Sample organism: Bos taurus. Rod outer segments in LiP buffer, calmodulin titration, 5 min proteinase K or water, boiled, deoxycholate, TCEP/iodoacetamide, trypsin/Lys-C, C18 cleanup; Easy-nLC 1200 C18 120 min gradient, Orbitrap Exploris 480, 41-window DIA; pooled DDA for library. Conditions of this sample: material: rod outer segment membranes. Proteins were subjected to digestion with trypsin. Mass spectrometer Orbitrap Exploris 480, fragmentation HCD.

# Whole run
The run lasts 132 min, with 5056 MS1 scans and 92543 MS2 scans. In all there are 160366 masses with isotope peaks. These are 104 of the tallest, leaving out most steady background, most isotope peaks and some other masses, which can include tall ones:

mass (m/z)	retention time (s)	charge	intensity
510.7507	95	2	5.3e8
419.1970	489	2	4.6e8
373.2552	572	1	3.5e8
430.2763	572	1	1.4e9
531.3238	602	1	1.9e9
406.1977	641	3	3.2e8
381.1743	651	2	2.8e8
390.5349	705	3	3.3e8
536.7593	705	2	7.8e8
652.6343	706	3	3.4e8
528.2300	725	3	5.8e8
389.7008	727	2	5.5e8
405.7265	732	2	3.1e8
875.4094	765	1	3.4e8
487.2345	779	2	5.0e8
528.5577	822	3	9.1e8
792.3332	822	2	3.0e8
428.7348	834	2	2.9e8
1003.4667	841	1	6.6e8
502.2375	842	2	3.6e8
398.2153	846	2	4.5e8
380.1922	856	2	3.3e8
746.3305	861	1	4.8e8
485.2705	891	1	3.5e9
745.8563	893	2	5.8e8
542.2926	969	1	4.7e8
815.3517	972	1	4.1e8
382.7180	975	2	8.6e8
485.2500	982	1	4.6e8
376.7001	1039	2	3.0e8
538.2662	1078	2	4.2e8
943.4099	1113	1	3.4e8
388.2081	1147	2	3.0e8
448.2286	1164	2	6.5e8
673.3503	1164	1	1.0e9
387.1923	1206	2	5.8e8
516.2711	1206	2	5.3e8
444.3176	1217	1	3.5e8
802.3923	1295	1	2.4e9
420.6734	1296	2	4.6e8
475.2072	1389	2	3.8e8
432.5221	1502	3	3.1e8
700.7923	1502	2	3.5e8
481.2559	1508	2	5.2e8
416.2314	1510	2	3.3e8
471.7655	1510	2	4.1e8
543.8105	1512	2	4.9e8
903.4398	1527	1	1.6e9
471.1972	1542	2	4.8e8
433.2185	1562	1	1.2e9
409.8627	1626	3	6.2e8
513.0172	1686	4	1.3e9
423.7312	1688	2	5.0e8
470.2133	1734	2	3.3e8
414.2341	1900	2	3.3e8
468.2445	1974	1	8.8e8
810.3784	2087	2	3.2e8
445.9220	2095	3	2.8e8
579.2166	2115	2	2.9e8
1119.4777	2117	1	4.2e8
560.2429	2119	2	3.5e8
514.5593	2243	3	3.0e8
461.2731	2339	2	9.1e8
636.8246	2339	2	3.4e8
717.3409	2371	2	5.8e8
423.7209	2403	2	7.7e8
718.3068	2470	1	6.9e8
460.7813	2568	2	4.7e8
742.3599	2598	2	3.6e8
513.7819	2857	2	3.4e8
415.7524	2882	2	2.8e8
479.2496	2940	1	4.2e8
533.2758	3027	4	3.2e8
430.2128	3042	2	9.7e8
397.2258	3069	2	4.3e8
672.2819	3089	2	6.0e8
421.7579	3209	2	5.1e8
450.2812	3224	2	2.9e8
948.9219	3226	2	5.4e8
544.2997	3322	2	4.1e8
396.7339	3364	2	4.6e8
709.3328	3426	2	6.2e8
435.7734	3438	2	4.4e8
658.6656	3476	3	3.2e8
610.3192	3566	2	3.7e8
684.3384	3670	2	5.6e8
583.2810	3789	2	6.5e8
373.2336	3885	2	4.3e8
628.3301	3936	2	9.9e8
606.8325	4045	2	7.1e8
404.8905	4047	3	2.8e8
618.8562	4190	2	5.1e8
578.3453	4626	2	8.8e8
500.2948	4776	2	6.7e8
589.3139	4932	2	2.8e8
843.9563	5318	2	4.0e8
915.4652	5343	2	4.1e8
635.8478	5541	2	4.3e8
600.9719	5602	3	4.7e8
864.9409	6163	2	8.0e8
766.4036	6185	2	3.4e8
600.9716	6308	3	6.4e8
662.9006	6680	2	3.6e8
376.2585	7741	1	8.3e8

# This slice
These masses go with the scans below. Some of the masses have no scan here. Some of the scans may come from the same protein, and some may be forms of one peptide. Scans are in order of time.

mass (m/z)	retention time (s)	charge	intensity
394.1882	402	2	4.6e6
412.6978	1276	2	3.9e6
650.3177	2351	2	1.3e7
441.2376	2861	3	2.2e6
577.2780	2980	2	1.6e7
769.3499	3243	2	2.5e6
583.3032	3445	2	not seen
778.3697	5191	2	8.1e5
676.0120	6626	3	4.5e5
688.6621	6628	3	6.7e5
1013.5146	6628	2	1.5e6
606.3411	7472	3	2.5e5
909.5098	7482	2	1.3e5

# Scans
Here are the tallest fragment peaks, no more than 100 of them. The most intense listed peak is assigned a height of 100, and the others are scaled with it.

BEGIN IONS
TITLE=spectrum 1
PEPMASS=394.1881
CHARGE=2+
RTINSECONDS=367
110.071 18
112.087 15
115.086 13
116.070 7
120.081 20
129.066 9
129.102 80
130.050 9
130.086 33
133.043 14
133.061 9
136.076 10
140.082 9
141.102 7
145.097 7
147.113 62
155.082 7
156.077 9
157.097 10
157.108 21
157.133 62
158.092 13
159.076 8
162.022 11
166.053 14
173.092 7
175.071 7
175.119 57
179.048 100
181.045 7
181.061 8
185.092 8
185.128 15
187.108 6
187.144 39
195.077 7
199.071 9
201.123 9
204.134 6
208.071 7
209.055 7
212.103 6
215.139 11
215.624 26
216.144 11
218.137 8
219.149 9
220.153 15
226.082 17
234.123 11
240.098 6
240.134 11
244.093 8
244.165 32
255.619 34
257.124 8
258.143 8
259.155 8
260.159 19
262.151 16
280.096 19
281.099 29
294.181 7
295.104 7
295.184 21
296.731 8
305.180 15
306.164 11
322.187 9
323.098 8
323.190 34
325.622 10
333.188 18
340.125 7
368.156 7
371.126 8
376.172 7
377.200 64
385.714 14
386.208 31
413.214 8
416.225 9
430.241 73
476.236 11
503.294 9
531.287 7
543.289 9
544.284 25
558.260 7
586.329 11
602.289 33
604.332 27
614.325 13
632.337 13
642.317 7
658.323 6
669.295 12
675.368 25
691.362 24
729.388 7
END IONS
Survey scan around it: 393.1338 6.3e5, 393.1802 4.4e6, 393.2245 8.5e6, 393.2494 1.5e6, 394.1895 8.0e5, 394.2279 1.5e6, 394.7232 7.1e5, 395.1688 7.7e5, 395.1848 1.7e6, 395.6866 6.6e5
Matches:
1. ENNPASR (very strong, 99%)
Matched peaks: 112.087 (imm(R-NH3)), 157.108 (y1-H2O), 158.092 (y1-NH3), 175.119 (y1), 215.624 (y4++), 226.082 (b2-H2O), 244.093 (b2), 262.151 (y2), 333.188 (y3), 340.125 (b3-H2O), 413.214 (y4-NH3), 430.241 (y4), 544.284 (y5), 658.323 (y6)

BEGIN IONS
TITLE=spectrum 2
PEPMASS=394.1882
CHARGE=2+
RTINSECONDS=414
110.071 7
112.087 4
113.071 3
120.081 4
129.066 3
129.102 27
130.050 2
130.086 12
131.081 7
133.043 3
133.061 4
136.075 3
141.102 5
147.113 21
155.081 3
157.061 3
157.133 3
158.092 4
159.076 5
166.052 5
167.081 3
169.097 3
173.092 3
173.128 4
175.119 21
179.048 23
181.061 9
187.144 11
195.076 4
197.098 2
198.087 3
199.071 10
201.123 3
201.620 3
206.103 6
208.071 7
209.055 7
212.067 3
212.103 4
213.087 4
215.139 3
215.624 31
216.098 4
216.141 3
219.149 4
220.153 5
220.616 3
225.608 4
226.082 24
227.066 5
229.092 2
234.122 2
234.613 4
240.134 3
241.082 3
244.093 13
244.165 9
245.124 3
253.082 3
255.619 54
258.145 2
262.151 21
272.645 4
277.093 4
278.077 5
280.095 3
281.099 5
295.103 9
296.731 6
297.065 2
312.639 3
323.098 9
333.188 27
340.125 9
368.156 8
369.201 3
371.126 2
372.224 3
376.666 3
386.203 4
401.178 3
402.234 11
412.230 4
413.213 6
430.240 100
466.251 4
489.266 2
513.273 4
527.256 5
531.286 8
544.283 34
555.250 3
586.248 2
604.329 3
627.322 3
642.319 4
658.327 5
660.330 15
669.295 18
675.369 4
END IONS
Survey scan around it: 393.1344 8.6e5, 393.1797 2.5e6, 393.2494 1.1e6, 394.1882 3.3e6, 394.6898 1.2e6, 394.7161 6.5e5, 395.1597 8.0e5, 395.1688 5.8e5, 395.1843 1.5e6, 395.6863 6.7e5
Same precursor as scan 1. The peaks in common include scan 1's b2, y1, y2, y3, y4, y4++, y5 and y6.
Matches:
1. ENNPASR (very strong, 99%)
Matched peaks: 112.087 (imm(R-NH3)), 158.092 (y1-NH3), 175.119 (y1), 215.624 (y4++), 216.098 (a2), 226.082 (b2-H2O), 227.066 (b2-NH3), 244.093 (b2), 245.124 (y2-NH3), 262.151 (y2), 272.645 (y5++), 333.188 (y3), 340.125 (b3-H2O), 412.230 (y4-H2O), 413.213 (y4-NH3), 430.240 (y4), 527.256 (y5-NH3), 544.283 (y5), 658.327 (y6)

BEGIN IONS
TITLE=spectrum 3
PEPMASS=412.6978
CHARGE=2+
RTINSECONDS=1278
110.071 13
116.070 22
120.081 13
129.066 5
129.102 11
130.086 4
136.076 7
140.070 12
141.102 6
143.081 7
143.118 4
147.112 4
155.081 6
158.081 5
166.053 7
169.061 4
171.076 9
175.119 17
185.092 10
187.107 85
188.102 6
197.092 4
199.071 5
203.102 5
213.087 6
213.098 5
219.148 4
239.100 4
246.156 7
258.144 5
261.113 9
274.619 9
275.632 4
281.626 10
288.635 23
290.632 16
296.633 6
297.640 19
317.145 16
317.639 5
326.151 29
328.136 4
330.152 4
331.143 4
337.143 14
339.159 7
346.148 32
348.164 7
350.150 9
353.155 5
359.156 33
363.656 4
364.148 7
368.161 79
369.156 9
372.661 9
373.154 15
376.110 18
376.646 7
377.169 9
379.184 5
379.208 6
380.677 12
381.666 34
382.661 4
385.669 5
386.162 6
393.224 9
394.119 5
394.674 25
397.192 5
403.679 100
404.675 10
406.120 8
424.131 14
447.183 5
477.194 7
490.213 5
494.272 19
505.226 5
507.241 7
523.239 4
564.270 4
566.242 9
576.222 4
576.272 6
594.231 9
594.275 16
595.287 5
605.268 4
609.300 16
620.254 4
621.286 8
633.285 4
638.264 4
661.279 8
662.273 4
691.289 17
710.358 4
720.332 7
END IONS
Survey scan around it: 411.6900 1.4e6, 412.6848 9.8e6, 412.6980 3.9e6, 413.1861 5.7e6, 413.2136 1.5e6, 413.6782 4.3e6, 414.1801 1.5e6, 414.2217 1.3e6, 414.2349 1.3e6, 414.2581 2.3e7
Matches:
1. NTDTFAR (strong, 90%)
Matched peaks: 120.081 (imm(F)), 175.119 (y1), 188.102 (a2), 199.071 (b2-NH3), 246.156 (y2), 393.224 (y3), 494.272 (y4), 609.300 (y5)

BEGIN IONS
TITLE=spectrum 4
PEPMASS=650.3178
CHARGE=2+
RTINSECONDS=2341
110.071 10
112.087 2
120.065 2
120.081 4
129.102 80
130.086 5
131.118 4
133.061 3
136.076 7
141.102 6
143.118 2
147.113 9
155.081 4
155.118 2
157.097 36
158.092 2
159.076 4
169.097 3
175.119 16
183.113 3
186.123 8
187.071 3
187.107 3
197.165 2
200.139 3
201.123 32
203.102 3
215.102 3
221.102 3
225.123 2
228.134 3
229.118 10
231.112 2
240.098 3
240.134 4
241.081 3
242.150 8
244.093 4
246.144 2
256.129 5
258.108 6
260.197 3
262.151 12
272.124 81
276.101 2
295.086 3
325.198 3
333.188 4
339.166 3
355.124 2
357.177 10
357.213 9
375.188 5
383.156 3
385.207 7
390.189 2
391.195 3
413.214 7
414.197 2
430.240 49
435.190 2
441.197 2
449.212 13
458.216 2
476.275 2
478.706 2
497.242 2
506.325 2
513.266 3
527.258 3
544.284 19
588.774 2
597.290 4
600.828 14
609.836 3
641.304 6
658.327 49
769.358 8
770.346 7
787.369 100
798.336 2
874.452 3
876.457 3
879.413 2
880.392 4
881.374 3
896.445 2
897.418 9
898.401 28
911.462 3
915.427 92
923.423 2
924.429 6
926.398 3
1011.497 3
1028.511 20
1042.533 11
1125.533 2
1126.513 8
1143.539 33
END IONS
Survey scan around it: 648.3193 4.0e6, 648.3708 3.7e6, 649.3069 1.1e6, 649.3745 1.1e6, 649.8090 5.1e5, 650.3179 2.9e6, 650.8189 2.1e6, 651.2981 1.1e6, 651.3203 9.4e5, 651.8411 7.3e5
Relative to scan 2, this peptide measures about 512.26 Da heavier. Shared peaks include scan 2's y1, y2, y3, y4, y5 and y6.
Matches:
1. GVDLQENNPASR (very strong, 99%)
Matched peaks: 112.087 (imm(R-NH3)), 129.102 (a2), 141.102 (PA-CO internal), 157.097 (b2), 158.092 (y1-NH3), 159.076 (AS internal), 169.097 (PA internal), 175.119 (y1), 187.107 (VD-CO internal), 201.123 (DL-CO internal), 215.102 (VD internal), 229.118 (DL internal), 240.098 (QE-H2O internal), 242.150 (LQ internal), 244.093 (EN internal), 256.129 (PAS internal), 258.108 (QE internal), 262.151 (y2), 272.124 (b3), 333.188 (y3), 357.177 (DLQ internal), 357.213 (a4), 385.207 (b4), 413.214 (y4-NH3), 430.240 (y4), 449.212 (y8-H2O++), 458.216 (y8++), 513.266 (b5), 527.258 (y5-NH3), 544.284 (y5), 658.327 (y6), 769.358 (y7-H2O), 770.346 (y7-NH3), 787.369 (y7), 897.418 (y8-H2O), 898.401 (y8-NH3), 915.427 (y8), 1028.511 (y9), 1126.513 (y10-NH3), 1143.539 (y10)

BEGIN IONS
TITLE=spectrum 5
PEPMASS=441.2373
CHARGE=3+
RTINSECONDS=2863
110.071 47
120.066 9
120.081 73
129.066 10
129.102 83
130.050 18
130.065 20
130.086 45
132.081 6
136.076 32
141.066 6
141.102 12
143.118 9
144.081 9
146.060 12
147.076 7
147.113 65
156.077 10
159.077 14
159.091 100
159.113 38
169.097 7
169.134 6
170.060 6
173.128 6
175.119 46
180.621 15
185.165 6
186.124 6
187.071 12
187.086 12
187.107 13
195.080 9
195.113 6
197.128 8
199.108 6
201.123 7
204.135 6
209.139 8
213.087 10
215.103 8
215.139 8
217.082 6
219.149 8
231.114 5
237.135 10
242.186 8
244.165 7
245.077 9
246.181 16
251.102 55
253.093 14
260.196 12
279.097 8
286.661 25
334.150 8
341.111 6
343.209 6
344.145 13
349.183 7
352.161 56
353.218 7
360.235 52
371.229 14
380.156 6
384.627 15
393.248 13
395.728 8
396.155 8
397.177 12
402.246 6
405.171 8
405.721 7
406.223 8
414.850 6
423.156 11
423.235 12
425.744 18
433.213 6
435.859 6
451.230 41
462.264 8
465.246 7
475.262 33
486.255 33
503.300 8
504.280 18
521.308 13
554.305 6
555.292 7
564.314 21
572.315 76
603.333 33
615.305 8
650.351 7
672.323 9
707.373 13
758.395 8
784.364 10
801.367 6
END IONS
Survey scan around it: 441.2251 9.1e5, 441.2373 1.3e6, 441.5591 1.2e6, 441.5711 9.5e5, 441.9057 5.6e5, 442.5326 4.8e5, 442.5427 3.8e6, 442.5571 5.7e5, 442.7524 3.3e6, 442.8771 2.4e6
Matches:
1. VDHVIWPDGKR (very strong, 99%)
Matched peaks: 110.071 (imm(H)), 159.091 (imm(W)), 175.119 (y1), 180.621 (y3++), 187.107 (a2), 215.103 (b2), 286.661 (y5++), 334.150 (b3-H2O), 343.209 (y3-NH3), 352.161 (b3), 360.235 (y3), 423.235 (a4), 451.230 (b4), 465.246 (DHVI internal), 475.262 (y4), 554.305 (y9++), 555.292 (y5-NH3), 564.314 (b5), 572.315 (y5), 758.395 (y6)

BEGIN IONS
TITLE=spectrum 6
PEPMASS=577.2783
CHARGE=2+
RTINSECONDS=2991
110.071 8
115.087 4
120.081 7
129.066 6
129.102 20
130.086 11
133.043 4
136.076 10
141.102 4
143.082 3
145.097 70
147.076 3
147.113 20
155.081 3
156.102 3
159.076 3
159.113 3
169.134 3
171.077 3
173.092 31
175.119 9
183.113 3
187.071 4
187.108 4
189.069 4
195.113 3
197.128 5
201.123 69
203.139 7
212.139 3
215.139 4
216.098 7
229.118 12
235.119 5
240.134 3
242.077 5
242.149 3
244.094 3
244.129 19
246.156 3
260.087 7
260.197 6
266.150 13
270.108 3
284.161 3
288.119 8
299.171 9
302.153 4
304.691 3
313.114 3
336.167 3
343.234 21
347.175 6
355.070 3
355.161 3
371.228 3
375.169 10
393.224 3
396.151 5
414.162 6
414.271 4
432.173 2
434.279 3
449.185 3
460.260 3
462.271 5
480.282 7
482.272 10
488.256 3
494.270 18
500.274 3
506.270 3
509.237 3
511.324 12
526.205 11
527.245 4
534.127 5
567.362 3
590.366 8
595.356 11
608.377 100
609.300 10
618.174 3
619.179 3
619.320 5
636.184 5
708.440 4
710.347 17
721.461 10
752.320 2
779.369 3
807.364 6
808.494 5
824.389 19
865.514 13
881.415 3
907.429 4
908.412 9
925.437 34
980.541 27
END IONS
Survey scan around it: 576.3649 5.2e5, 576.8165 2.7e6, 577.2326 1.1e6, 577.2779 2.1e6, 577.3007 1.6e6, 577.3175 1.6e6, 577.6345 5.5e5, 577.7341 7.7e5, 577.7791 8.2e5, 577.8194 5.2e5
Relative to scan 3, this peptide measures about 329.16 Da heavier. Shared peaks include scan 3's y1, y2, y3, y4 and y5.
Matches:
1. DITNTDTFAR (very strong, 99%)
Matched peaks: 120.081 (imm(F)), 175.119 (y1), 201.123 (a2), 229.118 (b2), 246.156 (y2), 393.224 (y3), 432.173 (TNTD internal), 494.270 (y4), 527.245 (b5-H2O), 609.300 (y5), 710.347 (y6), 807.364 (y7-NH3), 824.389 (y7), 907.429 (y8-H2O), 925.437 (y8)

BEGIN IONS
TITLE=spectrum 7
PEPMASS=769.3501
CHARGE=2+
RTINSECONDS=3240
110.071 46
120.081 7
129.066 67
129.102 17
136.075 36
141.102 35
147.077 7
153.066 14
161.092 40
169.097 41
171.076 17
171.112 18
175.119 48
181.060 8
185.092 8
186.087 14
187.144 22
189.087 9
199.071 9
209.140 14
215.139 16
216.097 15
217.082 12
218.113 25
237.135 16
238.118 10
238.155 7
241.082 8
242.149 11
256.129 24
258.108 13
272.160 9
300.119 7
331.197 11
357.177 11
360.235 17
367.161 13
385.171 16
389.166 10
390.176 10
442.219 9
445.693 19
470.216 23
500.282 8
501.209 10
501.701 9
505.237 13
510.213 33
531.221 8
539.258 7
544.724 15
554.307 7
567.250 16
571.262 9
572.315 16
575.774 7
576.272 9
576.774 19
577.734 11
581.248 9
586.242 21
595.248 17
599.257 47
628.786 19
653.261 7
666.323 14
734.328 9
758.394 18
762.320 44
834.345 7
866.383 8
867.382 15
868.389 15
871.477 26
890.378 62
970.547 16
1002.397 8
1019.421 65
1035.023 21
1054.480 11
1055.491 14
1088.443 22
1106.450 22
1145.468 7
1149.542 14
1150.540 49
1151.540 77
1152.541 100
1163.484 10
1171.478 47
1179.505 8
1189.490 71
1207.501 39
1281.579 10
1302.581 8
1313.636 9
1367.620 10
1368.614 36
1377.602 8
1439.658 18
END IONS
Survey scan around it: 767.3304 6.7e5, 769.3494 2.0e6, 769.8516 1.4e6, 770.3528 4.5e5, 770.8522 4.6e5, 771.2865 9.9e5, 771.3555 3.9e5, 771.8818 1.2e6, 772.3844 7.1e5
Matches:
1. GQFHEYQESTIGAA (very strong, 99%)
Matched peaks: 110.071 (imm(H)), 120.081 (imm(F)), 136.075 (imm(Y)), 161.092 (y2), 186.087 (b2), 218.113 (y3), 242.149 (IGA internal), 272.160 (TIG internal), 331.197 (y4), 442.219 (a4), 445.693 (b7++), 470.216 (b4), 501.209 (b8-H2O++), 501.701 (b8-NH3++), 510.213 (b8++), 544.724 (b9-H2O++), 571.262 (a5), 581.248 (b5-H2O), 595.248 (b10-H2O++), 599.257 (b5), 734.328 (a6), 762.320 (b6), 890.378 (b7), 1002.397 (b8-NH3), 1019.421 (b8), 1088.443 (b9-H2O), 1106.450 (b9), 1179.505 (a10), 1189.490 (b10-H2O), 1207.501 (b10), 1302.581 (b11-H2O), 1377.602 (b12)

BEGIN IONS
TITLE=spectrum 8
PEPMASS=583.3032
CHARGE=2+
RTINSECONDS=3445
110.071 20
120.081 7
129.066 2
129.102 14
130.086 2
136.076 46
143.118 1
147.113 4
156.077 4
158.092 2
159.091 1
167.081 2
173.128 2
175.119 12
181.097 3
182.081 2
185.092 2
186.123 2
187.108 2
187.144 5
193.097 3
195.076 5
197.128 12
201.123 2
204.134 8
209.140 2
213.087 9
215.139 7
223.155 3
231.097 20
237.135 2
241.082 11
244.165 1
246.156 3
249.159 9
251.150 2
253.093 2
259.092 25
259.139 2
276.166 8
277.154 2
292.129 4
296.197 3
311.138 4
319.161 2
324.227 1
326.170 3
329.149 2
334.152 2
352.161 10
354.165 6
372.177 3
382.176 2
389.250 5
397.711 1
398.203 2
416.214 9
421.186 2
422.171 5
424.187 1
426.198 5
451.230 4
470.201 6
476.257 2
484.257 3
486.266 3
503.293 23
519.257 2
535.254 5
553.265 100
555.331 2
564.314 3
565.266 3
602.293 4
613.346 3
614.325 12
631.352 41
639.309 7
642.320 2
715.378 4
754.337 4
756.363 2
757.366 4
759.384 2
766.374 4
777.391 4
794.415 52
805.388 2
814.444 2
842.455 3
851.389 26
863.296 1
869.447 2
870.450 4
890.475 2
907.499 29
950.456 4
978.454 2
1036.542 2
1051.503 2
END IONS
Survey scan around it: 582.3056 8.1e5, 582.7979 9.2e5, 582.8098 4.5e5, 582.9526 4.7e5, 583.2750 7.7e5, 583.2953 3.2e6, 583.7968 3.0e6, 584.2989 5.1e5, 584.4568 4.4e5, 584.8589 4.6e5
Against scan 5, the neutral mass is about 156.10 Da lighter. The peaks in common include that scan's b3, b4 and b5. Shifted by that mass, divided by the ion's charge: that scan's y3 to 204.134 (y2 here), y4 to 319.161 (y3 here), y5 to 416.214 (y4 here), y6 to 602.293 (y5 here), y9++ to 476.257 (y8++ here).
Matches:
1. VDHVIWPDGK (strong, 90%)
Matched peaks: 110.071 (imm(H)), 129.102 (y1-H2O), 130.086 (y1-NH3), 147.113 (y1), 159.091 (imm(W)), 186.123 (y2-H2O), 187.108 (a2), 204.134 (y2), 319.161 (y3), 334.152 (b3-H2O), 352.161 (b3), 398.203 (y4-H2O), 416.214 (y4), 451.230 (b4), 476.257 (y8++), 564.314 (b5), 602.293 (y5), 715.378 (y6), 814.444 (y7)

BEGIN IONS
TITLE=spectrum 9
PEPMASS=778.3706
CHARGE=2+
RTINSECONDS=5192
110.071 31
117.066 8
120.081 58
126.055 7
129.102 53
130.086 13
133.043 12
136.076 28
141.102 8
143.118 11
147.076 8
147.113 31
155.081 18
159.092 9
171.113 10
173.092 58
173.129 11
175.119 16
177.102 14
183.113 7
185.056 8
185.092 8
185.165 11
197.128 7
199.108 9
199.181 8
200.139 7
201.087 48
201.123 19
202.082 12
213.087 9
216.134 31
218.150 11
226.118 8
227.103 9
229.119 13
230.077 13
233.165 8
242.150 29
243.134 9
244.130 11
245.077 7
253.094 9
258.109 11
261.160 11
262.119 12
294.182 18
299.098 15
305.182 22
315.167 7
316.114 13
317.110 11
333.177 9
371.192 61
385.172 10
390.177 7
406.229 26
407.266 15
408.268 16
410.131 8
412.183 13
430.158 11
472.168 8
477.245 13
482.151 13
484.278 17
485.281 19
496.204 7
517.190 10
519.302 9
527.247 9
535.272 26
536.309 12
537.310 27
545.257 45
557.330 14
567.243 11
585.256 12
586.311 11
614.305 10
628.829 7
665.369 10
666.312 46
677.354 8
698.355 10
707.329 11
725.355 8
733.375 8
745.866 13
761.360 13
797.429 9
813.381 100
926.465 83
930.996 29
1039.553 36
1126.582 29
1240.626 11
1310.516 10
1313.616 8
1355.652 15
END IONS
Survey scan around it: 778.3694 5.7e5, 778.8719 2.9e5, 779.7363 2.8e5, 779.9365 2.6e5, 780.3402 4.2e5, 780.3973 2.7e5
Matches:
1. AEDNSLLFMETSAK (very strong, 99%)
Matched peaks: 120.081 (imm(F)), 129.102 (y1-H2O), 130.086 (y1-NH3), 147.113 (y1), 173.092 (a2), 200.139 (y2-H2O), 201.087 (b2), 201.123 (y2-NH3), 218.150 (y2), 299.098 (DNS-H2O internal), 305.182 (y3), 315.167 (NSL internal), 316.114 (b3), 317.110 (DNS internal), 406.229 (y4), 430.158 (b4), 517.190 (b5), 535.272 (y5), 666.312 (y6), 813.381 (y7), 926.465 (y8), 1039.553 (y9), 1126.582 (y10), 1240.626 (y11), 1355.652 (y12)

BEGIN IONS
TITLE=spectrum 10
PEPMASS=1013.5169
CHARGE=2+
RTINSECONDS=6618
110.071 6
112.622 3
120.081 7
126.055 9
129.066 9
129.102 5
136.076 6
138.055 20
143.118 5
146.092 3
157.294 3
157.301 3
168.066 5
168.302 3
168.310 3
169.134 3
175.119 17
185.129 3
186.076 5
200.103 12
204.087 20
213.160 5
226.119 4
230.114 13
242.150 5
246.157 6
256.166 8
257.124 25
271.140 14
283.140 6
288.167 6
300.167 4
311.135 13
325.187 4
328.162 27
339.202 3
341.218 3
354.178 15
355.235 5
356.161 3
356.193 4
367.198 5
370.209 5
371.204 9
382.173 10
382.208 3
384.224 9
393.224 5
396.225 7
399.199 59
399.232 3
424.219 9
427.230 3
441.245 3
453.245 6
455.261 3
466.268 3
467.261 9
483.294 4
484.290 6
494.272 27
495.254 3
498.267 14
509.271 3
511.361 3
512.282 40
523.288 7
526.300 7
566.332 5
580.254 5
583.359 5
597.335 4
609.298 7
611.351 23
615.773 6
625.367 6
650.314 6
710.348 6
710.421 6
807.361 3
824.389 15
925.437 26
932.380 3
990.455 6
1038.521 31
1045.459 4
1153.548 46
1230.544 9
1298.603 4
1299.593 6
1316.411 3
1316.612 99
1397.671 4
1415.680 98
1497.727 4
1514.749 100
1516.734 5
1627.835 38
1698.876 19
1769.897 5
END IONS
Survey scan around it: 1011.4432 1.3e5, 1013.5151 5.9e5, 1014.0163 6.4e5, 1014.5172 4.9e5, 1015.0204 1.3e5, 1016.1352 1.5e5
Compared with scan 6, the neutral mass is about 872.48 Da heavier. The peaks in common include scan 6's y1, y2, y3, y4, y5, y6, y7 and y8.
Matches:
1. GAQAAIVVYDITNTDTFAR (very strong, 99%)
Matched peaks: 120.081 (imm(F)), 129.066 (b2), 136.076 (imm(Y)), 175.119 (y1), 185.129 (AI internal), 200.103 (AQ internal), 213.160 (IV internal), 246.157 (y2), 256.166 (AAI internal), 257.124 (b3), 271.140 (AQA internal), 300.167 (a4), 311.135 (b4-NH3), 328.162 (b4), 355.235 (AAIV internal), 371.204 (a5), 382.173 (b5-NH3), 384.224 (QAAI internal), 393.224 (y3), 399.199 (b5), 484.290 (a6), 494.272 (y4), 495.254 (b6-NH3), 512.282 (b6), 583.359 (a7), 609.298 (y5), 611.351 (b7), 710.348 (y6), 710.421 (b8), 807.361 (y7-NH3), 824.389 (y7), 925.437 (y8), 1038.521 (y9), 1153.548 (y10), 1298.603 (y11-H2O), 1299.593 (y11-NH3), 1316.612 (y11), 1397.671 (y12-H2O), 1415.680 (y12), 1497.727 (y13-NH3), 1514.749 (y13), 1627.835 (y14), 1698.876 (y15), 1769.897 (y16)

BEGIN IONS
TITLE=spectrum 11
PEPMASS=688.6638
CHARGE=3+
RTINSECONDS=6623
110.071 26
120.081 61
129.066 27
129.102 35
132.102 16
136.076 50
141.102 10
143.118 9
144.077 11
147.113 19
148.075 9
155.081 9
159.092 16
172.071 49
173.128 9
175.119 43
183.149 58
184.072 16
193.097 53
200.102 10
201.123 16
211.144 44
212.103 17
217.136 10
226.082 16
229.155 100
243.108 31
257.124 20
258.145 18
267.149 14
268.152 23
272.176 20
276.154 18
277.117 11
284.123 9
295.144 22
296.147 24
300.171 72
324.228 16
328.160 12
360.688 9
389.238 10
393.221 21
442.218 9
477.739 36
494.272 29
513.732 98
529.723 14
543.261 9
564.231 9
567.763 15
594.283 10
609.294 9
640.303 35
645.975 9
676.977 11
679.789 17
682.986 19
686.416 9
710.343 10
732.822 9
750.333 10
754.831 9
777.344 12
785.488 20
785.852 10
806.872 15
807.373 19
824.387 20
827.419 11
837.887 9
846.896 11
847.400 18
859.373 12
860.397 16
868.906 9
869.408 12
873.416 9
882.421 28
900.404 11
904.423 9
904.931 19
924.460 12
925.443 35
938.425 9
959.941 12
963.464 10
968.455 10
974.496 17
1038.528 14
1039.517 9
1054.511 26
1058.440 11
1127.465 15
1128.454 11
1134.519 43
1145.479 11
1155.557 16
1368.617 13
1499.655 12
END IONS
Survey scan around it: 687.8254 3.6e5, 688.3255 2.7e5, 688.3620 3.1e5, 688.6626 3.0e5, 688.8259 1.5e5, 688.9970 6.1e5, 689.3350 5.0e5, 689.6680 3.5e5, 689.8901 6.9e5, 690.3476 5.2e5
Relative to scan 10, the neutral mass is about 37.95 Da heavier. Recurring here: that scan's y1, y3, y4, y5, y6, y7, y8 and y9.
Matches:
1. GAQAAIVVYDITNTDTFAR and a potassium ion in place of a proton (+37.956 Da), position not fixed by the fragments (strong, 90%)
Matched peaks: 120.081 (imm(F)), 129.066 (b2), 136.076 (imm(Y)), 175.119 (y1), 257.124 (b3), 296.147 (y5-H2O++), 328.160 (b4), 393.221 (y3), 494.272 (y4), 609.294 (y5), 645.975 (y17+++), 682.986 (parent-NH3+++), 710.343 (y6), 807.373 (y7-NH3), 824.387 (y7), 860.397 (y15-NH3++), 868.906 (y15++), 869.408 (y15++ 13C), 904.423 (y16++), 904.931 (y16++ 13C), 925.443 (y8), 959.941 (y17-NH3++), 968.455 (y17++), 1038.528 (y9)

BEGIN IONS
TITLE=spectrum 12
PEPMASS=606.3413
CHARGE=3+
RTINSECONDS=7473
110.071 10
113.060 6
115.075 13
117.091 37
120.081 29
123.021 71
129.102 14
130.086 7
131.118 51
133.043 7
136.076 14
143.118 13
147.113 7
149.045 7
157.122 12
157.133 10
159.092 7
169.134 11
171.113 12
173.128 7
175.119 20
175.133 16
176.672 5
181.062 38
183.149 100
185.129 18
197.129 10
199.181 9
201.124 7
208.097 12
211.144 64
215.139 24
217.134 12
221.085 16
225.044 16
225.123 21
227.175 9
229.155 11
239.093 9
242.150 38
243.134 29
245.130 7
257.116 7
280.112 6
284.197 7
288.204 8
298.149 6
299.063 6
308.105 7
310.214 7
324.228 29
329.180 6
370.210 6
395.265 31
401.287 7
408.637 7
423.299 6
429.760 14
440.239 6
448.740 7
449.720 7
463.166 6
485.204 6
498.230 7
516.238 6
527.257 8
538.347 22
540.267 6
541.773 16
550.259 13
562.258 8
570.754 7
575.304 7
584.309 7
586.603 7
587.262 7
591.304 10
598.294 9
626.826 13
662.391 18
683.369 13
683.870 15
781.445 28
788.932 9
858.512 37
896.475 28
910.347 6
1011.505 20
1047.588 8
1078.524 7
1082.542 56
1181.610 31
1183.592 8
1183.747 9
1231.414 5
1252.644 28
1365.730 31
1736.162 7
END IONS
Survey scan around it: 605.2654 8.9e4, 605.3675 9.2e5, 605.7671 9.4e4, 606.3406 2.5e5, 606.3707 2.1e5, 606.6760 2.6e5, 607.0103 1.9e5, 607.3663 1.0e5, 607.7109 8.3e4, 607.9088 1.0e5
Matches:
1. IQPILAVADDGWHILR (very strong, 99%)
Matched peaks: 110.071 (imm(H)), 159.092 (imm(W)), 175.119 (y1), 225.123 (b2-NH3), 242.150 (b2), 284.197 (LAV internal), 288.204 (y2), 324.228 (PIL internal), 395.265 (PILA internal), 401.287 (y3), 448.740 (y7++), 538.347 (y4), 541.773 (y9++), 591.304 (y10++), 626.826 (y11++), 683.369 (y12++), 683.870 (y12++ 13C), 781.445 (y6), 896.475 (y7), 1011.505 (y8), 1082.542 (y9), 1181.610 (y10), 1252.644 (y11), 1365.730 (y12)

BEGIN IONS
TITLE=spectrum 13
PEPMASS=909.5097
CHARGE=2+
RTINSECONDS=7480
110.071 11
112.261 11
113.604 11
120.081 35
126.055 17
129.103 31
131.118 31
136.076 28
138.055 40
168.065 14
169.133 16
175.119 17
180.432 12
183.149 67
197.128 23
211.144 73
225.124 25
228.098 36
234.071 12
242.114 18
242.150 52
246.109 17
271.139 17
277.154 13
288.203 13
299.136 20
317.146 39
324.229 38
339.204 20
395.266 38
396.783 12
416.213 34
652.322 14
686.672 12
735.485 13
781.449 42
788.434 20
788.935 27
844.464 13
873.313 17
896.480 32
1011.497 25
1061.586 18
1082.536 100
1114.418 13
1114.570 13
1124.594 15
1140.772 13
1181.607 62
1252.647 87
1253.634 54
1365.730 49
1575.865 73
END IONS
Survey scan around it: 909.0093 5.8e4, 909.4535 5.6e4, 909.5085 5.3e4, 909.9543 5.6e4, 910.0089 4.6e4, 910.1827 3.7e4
Matches:
1. IQPILAVADDGWHILR as its M+1 isotope (very strong, 99%)
Matched peaks: 110.071 (imm(H)), 175.119 (y1), 183.149 (PI-CO internal), 211.144 (PI internal), 225.124 (b2-NH3), 242.150 (b2), 288.203 (y2), 324.229 (PIL internal), 339.204 (b3), 395.266 (PILA internal), 735.485 (b7), 781.449 (y6), 788.434 (y14++), 788.935 (y14++ 13C), 896.480 (y7), 1011.497 (y8), 1082.536 (y9), 1181.607 (y10), 1252.647 (y11), 1365.730 (y12), 1575.865 (y14)

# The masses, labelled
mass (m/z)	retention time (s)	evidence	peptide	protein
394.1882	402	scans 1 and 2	ENNPASR	RAB5C
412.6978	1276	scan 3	NTDTFAR	RAB5C
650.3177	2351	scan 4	GVDLQENNPASR	RAB5C
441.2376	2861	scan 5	VDHVIWPDGKR	AHCYL2
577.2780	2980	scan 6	DITNTDTFAR	RAB5C
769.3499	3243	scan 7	GQFHEYQESTIGAA	RAB5C
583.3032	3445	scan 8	VDHVIWPDGK	AHCYL2
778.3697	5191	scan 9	AEDNSLLFMETSAK	RAB5C
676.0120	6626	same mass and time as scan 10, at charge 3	GAQAAIVVYDITNTDTFAR	RAB5C
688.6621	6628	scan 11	GAQAAIVVYDITNTDTFAR and a potassium ion in place of a proton (+37.956 Da), position not fixed by the fragments	RAB5C
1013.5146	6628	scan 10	GAQAAIVVYDITNTDTFAR	RAB5C
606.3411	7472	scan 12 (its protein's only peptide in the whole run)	IQPILAVADDGWHILR	ENPP5 (rests on one peptide)
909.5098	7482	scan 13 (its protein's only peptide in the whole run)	IQPILAVADDGWHILR as its M+1 isotope	ENPP5 (rests on one peptide)

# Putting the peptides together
- Scans 1, 2, 3, 4, 6, 7, 9, 10 and 11: 7 peptides of Ras-related protein Rab-5C (RAB5C, Q58DS9). These scans cover residues 44-57, 93-111, 153-166 and 199-210 of its 216 residues.
- Scans 5 and 8: 2 peptides of Adenosylhomocysteinase 3 (AHCYL2, A6QLP2). These scans cover residues 504-514 of its 611 residues.